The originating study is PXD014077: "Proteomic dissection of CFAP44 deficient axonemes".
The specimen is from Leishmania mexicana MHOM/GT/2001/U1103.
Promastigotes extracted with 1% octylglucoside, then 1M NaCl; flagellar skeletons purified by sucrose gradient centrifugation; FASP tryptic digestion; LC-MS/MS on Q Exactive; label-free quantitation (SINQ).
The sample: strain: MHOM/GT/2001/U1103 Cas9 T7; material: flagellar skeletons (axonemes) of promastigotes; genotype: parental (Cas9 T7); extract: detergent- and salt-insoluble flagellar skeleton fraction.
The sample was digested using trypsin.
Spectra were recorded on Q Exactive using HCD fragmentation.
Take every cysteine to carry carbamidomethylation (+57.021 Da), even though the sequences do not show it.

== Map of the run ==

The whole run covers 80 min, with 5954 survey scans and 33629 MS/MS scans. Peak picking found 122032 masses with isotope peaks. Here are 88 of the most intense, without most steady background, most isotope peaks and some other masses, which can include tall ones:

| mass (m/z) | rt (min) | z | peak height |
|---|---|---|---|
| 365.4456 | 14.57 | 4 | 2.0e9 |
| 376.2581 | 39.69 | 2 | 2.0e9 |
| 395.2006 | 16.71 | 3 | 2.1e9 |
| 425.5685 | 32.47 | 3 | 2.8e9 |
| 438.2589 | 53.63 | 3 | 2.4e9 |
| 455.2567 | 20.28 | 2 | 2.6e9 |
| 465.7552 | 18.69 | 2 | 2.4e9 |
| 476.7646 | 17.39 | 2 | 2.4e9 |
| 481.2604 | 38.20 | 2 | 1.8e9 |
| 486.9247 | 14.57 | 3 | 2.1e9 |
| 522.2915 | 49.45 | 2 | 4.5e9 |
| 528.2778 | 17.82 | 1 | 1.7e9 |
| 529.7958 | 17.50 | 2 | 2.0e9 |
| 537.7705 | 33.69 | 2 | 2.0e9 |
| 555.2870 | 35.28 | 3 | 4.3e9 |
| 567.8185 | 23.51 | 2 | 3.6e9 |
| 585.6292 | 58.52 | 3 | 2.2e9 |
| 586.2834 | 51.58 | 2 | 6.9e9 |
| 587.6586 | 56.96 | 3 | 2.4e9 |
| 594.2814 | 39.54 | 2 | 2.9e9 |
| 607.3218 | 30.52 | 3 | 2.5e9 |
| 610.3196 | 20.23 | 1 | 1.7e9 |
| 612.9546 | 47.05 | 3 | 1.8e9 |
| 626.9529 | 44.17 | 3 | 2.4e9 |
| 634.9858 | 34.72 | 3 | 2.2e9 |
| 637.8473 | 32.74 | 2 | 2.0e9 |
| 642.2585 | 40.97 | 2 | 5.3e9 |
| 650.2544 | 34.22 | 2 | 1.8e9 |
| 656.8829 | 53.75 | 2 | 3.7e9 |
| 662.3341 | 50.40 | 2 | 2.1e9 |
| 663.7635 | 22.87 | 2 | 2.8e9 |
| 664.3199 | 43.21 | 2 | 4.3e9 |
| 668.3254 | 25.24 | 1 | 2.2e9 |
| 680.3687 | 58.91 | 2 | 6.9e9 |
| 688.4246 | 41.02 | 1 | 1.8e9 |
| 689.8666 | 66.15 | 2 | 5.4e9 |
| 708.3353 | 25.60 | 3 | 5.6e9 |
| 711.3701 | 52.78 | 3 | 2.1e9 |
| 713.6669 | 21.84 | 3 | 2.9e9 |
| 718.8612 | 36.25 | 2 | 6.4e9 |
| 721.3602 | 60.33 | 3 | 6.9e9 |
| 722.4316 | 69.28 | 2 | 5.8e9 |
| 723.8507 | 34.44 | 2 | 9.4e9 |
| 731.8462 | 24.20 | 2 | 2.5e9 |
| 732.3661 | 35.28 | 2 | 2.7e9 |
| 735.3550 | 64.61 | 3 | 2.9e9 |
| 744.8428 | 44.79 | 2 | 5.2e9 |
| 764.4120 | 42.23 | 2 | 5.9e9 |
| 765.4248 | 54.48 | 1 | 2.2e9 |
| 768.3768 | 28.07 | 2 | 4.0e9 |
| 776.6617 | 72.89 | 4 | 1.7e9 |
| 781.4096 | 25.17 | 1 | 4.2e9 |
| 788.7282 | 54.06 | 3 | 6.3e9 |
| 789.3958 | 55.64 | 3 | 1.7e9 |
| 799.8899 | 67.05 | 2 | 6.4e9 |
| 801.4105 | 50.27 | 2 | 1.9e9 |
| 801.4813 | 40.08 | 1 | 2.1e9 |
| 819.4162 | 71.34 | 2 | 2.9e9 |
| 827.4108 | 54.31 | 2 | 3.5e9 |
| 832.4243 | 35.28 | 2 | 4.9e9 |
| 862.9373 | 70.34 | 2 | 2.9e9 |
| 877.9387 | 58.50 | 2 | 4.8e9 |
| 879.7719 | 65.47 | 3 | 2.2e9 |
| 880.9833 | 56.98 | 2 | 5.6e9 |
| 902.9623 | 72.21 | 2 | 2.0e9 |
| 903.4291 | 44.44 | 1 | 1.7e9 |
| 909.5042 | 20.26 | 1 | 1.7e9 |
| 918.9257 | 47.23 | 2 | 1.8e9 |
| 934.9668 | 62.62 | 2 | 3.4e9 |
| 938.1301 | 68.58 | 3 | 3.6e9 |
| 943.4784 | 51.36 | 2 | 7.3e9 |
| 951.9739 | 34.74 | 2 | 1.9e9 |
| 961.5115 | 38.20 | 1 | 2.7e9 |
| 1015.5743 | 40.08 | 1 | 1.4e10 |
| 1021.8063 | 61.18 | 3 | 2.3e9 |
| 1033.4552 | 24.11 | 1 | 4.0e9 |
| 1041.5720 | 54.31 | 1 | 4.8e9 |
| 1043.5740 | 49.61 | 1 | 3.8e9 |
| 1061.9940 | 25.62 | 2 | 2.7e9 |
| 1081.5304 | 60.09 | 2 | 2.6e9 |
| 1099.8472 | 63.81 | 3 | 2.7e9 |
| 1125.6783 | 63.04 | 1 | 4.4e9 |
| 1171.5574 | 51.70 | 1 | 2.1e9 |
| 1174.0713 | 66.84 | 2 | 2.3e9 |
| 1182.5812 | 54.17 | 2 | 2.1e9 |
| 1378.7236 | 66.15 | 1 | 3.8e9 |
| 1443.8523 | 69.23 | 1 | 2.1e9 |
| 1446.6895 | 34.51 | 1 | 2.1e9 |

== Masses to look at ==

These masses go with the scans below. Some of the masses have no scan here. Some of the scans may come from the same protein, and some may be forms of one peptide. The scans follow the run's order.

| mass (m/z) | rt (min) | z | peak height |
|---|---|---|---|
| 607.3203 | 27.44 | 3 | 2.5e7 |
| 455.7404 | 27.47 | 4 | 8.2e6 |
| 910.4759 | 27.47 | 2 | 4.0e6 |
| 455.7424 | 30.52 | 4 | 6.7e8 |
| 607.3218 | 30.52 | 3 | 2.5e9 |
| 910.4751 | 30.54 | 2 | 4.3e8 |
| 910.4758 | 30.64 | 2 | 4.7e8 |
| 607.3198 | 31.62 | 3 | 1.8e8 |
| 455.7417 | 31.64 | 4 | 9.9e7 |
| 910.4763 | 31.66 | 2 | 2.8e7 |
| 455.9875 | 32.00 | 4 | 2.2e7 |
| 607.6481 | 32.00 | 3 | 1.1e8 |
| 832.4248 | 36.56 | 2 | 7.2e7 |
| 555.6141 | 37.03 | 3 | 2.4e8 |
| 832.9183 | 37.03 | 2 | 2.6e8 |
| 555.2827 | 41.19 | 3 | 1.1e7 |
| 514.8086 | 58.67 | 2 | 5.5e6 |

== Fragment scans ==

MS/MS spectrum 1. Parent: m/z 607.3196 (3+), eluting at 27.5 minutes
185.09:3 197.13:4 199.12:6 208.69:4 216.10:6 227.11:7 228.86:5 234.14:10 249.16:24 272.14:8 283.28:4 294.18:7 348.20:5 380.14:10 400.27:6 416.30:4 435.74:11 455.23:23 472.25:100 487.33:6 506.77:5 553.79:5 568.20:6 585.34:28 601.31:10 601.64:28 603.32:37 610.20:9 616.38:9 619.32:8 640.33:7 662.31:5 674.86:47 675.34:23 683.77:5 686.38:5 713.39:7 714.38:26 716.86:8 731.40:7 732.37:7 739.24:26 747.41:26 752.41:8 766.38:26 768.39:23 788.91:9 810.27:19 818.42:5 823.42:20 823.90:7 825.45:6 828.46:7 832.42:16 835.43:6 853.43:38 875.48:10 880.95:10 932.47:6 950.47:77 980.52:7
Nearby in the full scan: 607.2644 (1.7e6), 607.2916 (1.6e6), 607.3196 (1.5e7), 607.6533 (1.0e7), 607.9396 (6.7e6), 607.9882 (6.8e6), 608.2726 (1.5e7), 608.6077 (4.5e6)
Labelled peaks: b4 at 472.25; y8 at 950.47; y11^2+ at 674.86; y5 at 603.32; b5 at 585.34; prec-NH3^3+ at 601.64; y6 at 766.38; b6 at 714.38; b4-NH3 at 455.23; b14^2+ at 823.42; y14^2+ at 832.42; b7^2+ at 435.74; prec-H2O^3+ at 601.31; y13^2+ at 788.91; y2-NH3 at 272.14; b12^2+ at 716.86; b2-NH3 at 227.11; y12^2+ at 732.37; TN internal at 216.10; PSYTNV internal at 662.31; y9^2+ at 553.79; a6 at 686.38; PS internal at 185.09
Best hit: RSLDIERPSYTNVNR (99%)
Source protein: Tubulin alpha chain (LMXM_13_0280, E9AP62)

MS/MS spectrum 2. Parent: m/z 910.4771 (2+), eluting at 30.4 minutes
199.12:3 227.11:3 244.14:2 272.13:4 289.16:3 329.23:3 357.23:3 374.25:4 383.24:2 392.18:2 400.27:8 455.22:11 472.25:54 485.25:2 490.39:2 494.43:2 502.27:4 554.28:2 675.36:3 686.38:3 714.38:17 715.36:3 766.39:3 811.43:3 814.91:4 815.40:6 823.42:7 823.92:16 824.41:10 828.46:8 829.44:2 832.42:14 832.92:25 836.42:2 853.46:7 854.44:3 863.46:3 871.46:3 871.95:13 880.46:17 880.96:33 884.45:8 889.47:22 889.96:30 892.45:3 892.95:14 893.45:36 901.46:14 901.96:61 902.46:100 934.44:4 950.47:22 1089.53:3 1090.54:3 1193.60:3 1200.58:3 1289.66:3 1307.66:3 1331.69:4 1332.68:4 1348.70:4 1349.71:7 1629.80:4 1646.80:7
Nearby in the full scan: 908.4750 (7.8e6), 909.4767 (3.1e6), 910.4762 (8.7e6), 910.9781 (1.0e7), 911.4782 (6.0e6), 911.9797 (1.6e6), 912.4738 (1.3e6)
The same neutral mass as scan 1, at another charge, but 3 min later. Recurring here: scan 1's b4, b6, b14^2+, y6, y8 and y14^2+.
Labelled peaks: prec-NH3^2+ 13C at 902.46; prec-NH3^2+ at 901.96; b4 at 472.25; y14^2+ 13C at 832.92; y8 at 950.47; b6 at 714.38; prec-H2O^2+ at 901.46; y14^2+ at 832.42; b4-NH3 at 455.22; b14^2+ at 823.42; b7-NH3 at 853.46; y14-NH3 at 1646.80; b14-NH3^2+ at 814.91; y11 at 1348.70; y2-NH3 at 272.13; y4 at 502.27; b2-NH3 at 227.11; a6 at 686.38; b3 at 357.23; a3 at 329.23; y2 at 289.16; y6 at 766.39; y4-NH3 at 485.25; b2 at 244.14
Best hit: RSLDIERPSYTNVNR (99%)
Source protein: Tubulin alpha chain (LMXM_13_0280, E9AP62)

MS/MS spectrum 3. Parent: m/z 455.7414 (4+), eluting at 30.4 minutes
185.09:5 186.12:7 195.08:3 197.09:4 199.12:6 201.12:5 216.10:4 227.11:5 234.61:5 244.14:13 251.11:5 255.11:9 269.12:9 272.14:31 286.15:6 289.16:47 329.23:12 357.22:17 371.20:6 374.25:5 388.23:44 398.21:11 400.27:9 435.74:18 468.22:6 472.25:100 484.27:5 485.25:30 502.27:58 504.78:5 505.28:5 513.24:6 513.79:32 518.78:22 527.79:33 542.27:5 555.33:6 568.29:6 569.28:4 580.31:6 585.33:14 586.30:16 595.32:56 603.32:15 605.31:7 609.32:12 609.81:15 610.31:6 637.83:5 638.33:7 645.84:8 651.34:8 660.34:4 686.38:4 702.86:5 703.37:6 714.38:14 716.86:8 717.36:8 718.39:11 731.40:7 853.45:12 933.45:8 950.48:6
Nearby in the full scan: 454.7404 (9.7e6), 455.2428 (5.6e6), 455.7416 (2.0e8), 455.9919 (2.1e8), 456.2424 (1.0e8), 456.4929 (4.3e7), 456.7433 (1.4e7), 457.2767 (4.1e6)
Same neutral mass as scan 1, at another charge, but 3 min later. Shared peaks include scan 1's b4, b5, b6, b7^2+, b12^2+, y5 and y8.
Labelled peaks: b4 at 472.25; y4 at 502.27; y2 at 289.16; y3 at 388.23; b9^2+ at 527.79; y2-NH3 at 272.14; y4-NH3 at 485.25; b9-H2O^2+ at 518.78; b7^2+ at 435.74; b3 at 357.22; y5-NH3 at 586.30; b10^2+ 13C at 609.81; y5 at 603.32; b5 at 585.33; b6 at 714.38; b2 at 244.14; b7-NH3 at 853.45; b10^2+ at 609.32; a3 at 329.23; b12^2+ at 716.86; b12^2+ 13C at 717.36; y8-NH3 at 933.45; y8 at 950.48; ER internal at 286.15; y3-NH3 at 371.20; b2-NH3 at 227.11; b8^2+ at 484.27; PS internal at 185.09; SL internal at 201.12; TN internal at 216.10; a6 at 686.38
Best hit: RSLDIERPSYTNVNR (99%)
Source protein: Tubulin alpha chain (LMXM_13_0280, E9AP62)

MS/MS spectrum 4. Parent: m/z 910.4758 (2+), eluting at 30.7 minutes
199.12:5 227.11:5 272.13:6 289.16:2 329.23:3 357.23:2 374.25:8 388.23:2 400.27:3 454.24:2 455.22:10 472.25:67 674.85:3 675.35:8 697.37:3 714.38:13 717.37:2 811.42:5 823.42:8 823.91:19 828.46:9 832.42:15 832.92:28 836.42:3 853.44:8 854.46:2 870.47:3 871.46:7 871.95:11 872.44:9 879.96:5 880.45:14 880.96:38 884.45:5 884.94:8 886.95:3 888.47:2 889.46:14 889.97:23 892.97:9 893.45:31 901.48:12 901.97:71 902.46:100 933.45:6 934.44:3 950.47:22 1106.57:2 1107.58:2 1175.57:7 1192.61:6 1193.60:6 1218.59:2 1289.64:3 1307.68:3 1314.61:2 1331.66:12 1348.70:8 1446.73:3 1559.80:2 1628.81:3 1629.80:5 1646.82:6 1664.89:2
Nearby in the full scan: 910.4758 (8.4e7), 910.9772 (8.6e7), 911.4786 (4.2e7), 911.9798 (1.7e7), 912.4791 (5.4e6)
Same neutral mass as scan 1, at another charge, but 3 min later. Shared peaks include scan 1's b4, b6, b14^2+, y8, y11^2+ and y14^2+.
Labelled peaks: prec-NH3^2+ 13C at 902.46; prec-NH3^2+ at 901.97; b4 at 472.25; y14^2+ 13C at 832.92; y8 at 950.47; y14-NH3^2+ at 823.91; y14^2+ at 832.42; b6 at 714.38; y11-NH3 at 1331.66; prec-H2O^2+ at 901.48; b4-NH3 at 455.22; b14^2+ at 823.42; b7-NH3 at 853.44; y11 at 1348.70; y14-NH3 at 1646.82; y2-NH3 at 272.13; y8-NH3 at 933.45; b2-NH3 at 227.11; b7 at 870.47; y11^2+ at 674.85; a3 at 329.23; b14-NH3 at 1628.81; b3 at 357.23; b4-H2O at 454.24; y3 at 388.23; y10-NH3 at 1218.59; y9 at 1106.57; y13-NH3 at 1559.80; y2 at 289.16
Best hit: RSLDIERPSYTNVNR (99%)
Source protein: Tubulin alpha chain (LMXM_13_0280, E9AP62)

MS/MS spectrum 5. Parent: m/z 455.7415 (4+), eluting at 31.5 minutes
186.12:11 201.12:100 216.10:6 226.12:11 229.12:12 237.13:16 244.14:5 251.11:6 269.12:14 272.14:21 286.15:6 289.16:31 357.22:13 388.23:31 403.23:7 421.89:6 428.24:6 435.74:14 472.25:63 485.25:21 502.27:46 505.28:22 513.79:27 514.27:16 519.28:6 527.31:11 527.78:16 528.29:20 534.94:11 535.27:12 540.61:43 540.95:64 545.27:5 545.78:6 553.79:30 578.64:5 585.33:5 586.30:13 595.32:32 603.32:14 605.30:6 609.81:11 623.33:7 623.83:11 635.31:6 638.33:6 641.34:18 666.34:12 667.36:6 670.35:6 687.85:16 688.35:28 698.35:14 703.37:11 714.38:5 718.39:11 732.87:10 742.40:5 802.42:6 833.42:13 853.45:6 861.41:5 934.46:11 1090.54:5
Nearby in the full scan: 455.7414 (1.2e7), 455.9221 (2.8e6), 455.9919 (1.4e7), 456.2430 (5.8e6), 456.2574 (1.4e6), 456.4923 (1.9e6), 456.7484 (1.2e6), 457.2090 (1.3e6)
Same neutral mass as scan 1, in a different charge state, but 4 min later. Shared peaks include scan 1's b4, b5, b6, b7^2+, y5 and y9^2+.
Labelled peaks: b4 at 472.25; y4 at 502.27; y3 at 388.23; y2 at 289.16; y9^2+ at 553.79; y4-NH3 at 485.25; y2-NH3 at 272.14; b9^2+ 13C at 528.29; b9^2+ at 527.78; y5 at 603.32; b7^2+ at 435.74; b3 at 357.22; y5-NH3 at 586.30; y11-NH3^2+ at 666.34; b7-NH3 at 853.45; b9-NH3^2+ at 519.28; y9-NH3^2+ 13C at 545.78; b2 at 244.14; b6 at 714.38; y9-NH3^2+ at 545.27; b5 at 585.33
Best hit: RSLDIERPSYTNVNR (99%)
Source protein: Tubulin alpha chain (LMXM_13_0280, E9AP62)

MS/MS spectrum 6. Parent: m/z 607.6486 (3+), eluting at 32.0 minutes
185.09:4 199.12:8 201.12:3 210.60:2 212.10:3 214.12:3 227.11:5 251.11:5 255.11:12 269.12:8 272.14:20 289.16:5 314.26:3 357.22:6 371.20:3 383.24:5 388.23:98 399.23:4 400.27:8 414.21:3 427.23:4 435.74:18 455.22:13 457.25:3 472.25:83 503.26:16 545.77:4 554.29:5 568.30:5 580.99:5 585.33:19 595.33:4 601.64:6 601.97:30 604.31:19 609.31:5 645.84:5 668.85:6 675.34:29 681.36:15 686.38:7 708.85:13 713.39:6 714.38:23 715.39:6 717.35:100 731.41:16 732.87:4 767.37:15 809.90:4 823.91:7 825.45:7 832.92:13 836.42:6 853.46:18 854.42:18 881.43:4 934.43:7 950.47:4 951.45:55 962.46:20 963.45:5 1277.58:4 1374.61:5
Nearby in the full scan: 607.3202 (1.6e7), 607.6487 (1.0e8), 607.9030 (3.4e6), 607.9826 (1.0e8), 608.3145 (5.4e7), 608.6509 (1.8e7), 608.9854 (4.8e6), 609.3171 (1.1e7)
Compared with scan 2, this peptide measures about 0.98 Da heavier. Recurring here: that scan's b3, b4, b6 and y2. Shifted by that mass, divided by the ion's charge: that scan's b14^2+ to 823.91, y4 to 503.26, y6 to 767.37, y8 to 951.45, y14^2+ to 832.92.
Labelled peaks: b12^2+ at 717.35; y3 at 388.23; b4 at 472.25; y8 at 951.45; prec-NH3^3+ at 601.97; y11^2+ at 675.34; b6 at 714.38; y2-NH3 at 272.14; b5 at 585.33; y5 at 604.31; b7^2+ at 435.74; y7 at 854.42; b7-NH3 at 853.46; y4 at 503.26; y6 at 767.37; y14^2+ at 832.92; b4-NH3 at 455.22; b12-NH3^2+ at 708.85; y8-NH3 at 934.43; a6 at 686.38; b14^2+ at 823.91; prec-H2O^3+ at 601.64; b3 at 357.22; y2 at 289.16; b2-NH3 at 227.11; y9^2+ at 554.29; b10^2+ at 609.31; y12^2+ at 732.87; y9-NH3^2+ at 545.77; b7-NH3^2+ at 427.23; IER internal at 399.23; PS internal at 185.09; SL internal at 201.12; y3-NH3 at 371.20
Best hit: RSLDIERPSYTN[Deamidated]VNR (99%)
Source protein: Tubulin alpha chain (LMXM_13_0280, E9AP62)

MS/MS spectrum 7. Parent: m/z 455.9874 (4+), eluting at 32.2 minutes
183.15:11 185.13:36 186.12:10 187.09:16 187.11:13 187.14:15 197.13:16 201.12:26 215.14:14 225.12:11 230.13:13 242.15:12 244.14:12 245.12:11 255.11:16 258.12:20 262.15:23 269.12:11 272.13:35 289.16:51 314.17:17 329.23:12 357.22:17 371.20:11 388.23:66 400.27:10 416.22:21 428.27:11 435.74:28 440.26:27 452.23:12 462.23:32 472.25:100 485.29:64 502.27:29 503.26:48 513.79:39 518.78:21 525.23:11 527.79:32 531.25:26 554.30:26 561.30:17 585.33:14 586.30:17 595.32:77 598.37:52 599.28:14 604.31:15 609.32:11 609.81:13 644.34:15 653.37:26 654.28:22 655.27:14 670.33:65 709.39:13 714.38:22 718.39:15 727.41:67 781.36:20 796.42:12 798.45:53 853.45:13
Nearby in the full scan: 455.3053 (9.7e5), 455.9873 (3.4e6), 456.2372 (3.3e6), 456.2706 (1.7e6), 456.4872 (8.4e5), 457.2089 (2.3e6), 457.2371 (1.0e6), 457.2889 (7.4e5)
The same neutral mass as scan 6, at another charge and at about the same time. Recurring here: scan 6's b5, b6, b7^2+, b10^2+, y2, y3, y4 and y5.
Labelled peaks: b4 at 472.25; y3 at 388.23; y2 at 289.16; y4 at 503.26; y2-NH3 at 272.13; b9^2+ at 527.79; b7^2+ at 435.74; b6 at 714.38; b9-H2O^2+ at 518.78; y5-H2O at 586.30; b3 at 357.22; y5 at 604.31; b5 at 585.33; b7-NH3 at 853.45; b2 at 244.14; a3 at 329.23; y3-NH3 at 371.20; b10^2+ at 609.32
Best hit: RSLDIERPSYTN[Deamidated]VNR (98%)
Source protein: Tubulin alpha chain (LMXM_13_0280, E9AP62)

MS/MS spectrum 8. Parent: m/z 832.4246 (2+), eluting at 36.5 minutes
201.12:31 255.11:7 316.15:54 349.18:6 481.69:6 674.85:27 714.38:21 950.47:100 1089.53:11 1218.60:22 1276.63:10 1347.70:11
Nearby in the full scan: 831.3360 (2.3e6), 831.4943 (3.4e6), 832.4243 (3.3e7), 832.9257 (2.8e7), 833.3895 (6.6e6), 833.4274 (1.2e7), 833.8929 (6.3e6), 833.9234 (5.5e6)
Relative to scan 3, the neutral mass is about 156.10 Da lighter. Recurring here: that scan's y8. Shifted by that mass: that scan's b3 to 201.12 (b2 here), b4 to 316.15 (b3 here).
Labelled peaks: y8 at 950.47; b3 at 316.15; b2 at 201.12; y11^2+ at 674.85; y10-NH3 at 1218.60; b6 at 714.38; y9-NH3 at 1089.53; b11 at 1276.63
Best hit: SLDIERPSYTNVNR (90%)
Source protein: Tubulin alpha chain (LMXM_13_0280, E9AP62)

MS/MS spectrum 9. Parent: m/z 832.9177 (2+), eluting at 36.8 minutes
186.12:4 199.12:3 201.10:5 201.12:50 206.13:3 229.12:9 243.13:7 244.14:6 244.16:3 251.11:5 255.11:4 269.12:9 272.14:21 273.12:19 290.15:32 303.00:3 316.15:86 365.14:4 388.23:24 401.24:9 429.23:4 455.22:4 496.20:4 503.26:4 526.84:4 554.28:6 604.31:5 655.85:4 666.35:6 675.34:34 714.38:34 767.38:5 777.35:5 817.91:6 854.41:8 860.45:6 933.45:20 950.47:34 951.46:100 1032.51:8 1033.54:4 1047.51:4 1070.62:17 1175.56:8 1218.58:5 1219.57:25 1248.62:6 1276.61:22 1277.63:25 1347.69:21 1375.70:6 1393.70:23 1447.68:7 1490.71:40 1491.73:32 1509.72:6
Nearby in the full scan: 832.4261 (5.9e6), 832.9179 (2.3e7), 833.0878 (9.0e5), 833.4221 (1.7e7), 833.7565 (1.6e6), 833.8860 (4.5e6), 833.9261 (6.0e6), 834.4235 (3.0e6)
Compared with scan 8, the neutral mass is about 0.99 Da heavier. Shared peaks include scan 8's b2, b3, b6 and b11. Moved by the same mass, divided by the ion's charge: scan 8's y8 to 951.46, y11^2+ to 675.34.
Labelled peaks: y8 at 951.46; b3 at 316.15; b2 at 201.12; b13 at 1490.71; y11^2+ at 675.34; b6 at 714.38; y2 at 290.15; b11 13C at 1277.63; y10-NH3 at 1219.57; b11 at 1276.61; a12 at 1347.69; y2-H2O at 272.14; y8-H2O at 933.45; y2-NH3 at 273.12; LD internal at 229.12; a4 at 401.24; y7 at 854.41; y12-NH3 at 1447.68; IE internal at 243.13; b12 at 1375.70; y9^2+ at 554.28; a11 at 1248.62; y11-H2O^2+ at 666.35; y5 at 604.31; y10-H2O at 1218.58; y6 at 767.38; b4 at 429.23; y4 at 503.26
Best hit: SLDIERPSYTNVN[Deamidated]R (98%)
Source protein: Tubulin alpha chain (LMXM_13_0280, E9AP62)

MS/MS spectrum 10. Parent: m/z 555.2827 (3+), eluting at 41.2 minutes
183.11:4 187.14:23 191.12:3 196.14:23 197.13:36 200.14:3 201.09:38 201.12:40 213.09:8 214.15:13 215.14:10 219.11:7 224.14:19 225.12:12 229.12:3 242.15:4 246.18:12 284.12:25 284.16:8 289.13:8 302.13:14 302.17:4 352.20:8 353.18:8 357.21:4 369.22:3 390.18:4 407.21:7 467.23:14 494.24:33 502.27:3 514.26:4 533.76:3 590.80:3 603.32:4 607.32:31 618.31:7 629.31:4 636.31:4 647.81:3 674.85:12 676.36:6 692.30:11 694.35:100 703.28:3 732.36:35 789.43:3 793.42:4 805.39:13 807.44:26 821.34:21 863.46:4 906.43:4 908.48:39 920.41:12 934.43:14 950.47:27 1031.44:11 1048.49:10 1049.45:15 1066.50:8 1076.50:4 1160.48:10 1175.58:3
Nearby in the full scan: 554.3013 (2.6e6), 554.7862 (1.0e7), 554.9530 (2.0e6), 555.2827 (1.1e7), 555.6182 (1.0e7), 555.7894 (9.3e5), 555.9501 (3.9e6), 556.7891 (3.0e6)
Same neutral mass as scan 8, in a different charge state, but 5 min later. Recurring here: scan 8's b2, y8 and y11^2+.
Labelled peaks: b2 at 201.12; y12^2+ at 732.36; y8 at 950.47; y8-NH3^2+ at 467.23; y11^2+ at 674.85; y10^2+ at 618.31; y5 at 603.32; b2-H2O at 183.11; b7-H2O at 793.42; y5^2+ at 302.17; y4 at 502.27
Best hit: SLDIERPSYTNVNR (90%)
Source protein: Tubulin alpha chain (LMXM_13_0280, E9AP62)

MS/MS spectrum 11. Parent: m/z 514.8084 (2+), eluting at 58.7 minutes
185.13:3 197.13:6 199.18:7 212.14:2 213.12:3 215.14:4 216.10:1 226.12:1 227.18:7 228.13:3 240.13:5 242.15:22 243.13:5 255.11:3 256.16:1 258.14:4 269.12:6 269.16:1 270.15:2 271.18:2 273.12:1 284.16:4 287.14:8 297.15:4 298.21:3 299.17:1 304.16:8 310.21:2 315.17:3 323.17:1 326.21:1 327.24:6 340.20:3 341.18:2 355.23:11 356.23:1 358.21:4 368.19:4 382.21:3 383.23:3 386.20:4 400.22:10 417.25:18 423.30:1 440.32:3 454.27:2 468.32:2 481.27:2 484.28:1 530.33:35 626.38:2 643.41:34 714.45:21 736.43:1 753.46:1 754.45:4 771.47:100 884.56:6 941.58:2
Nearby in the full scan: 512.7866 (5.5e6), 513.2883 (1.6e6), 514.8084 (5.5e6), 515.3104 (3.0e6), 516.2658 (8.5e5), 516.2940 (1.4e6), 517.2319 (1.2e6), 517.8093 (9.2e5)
Labelled peaks: y7 at 771.47; y4 at 530.33; y5 at 643.41; LGA internal at 242.15; y6 at 714.45; y3 at 417.25; LGAL internal at 355.23; y3-NH3 at 400.22; y2-NH3 at 287.14; y2 at 304.16; LL internal at 227.18; LL-CO internal at 199.18; y8 at 884.56; b3-H2O at 240.13; LE internal at 243.13; b3 at 258.14; LE-CO internal at 215.14; a5 at 358.21; b5-H2O at 368.19; b5 at 386.20; y7-NH3 at 754.45; b4-H2O at 297.15; GLG internal at 228.13; b4 at 315.17; ALL internal at 298.21; AL internal at 185.13; b6-H2O at 481.27; y9 at 941.58; y5-NH3 at 626.38; GLGA internal at 299.17; y7-H2O at 753.46
Best hit: SGLGALLLER (99%)
Source protein: Tubulin alpha chain (LMXM_13_0280, E9AP62)

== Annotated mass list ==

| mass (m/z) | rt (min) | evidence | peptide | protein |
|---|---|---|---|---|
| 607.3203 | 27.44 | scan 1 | RSLDIERPSYTNVNR | Tubulin alpha chain (E9AP62) |
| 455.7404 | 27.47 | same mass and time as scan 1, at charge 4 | RSLDIERPSYTNVNR | Tubulin alpha chain (E9AP62) |
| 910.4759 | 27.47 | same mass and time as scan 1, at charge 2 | RSLDIERPSYTNVNR | Tubulin alpha chain (E9AP62) |
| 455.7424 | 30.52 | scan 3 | RSLDIERPSYTNVNR | Tubulin alpha chain (E9AP62) |
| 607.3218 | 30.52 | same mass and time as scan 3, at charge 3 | RSLDIERPSYTNVNR | Tubulin alpha chain (E9AP62) |
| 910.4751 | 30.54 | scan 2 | RSLDIERPSYTNVNR | Tubulin alpha chain (E9AP62) |
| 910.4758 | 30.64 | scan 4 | RSLDIERPSYTNVNR | Tubulin alpha chain (E9AP62) |
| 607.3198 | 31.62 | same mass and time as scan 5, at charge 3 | RSLDIERPSYTNVNR | Tubulin alpha chain (E9AP62) |
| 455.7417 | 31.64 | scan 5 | RSLDIERPSYTNVNR | Tubulin alpha chain (E9AP62) |
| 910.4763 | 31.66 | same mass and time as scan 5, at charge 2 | RSLDIERPSYTNVNR | Tubulin alpha chain (E9AP62) |
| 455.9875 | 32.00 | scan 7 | RSLDIERPSYTN[Deamidated]VNR | Tubulin alpha chain (E9AP62) |
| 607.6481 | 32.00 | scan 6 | RSLDIERPSYTN[Deamidated]VNR | Tubulin alpha chain (E9AP62) |
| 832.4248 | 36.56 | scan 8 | SLDIERPSYTNVNR | Tubulin alpha chain (E9AP62) |
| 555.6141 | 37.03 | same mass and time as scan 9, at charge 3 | SLDIERPSYTNVN[Deamidated]R | Tubulin alpha chain (E9AP62) |
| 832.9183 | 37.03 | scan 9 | SLDIERPSYTNVN[Deamidated]R | Tubulin alpha chain (E9AP62) |
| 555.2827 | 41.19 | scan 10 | SLDIERPSYTNVNR | Tubulin alpha chain (E9AP62) |
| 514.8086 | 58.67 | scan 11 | SGLGALLLER | Tubulin alpha chain (E9AP62) |

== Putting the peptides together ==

- Scans 1, 2, 3, 4, 5, 6, 7, 8, 9, 10 and 11: 3 peptides of Tubulin alpha chain (LMXM_13_0280, E9AP62). These scans cover residues 244-253 and 312-326 of its 548 residues.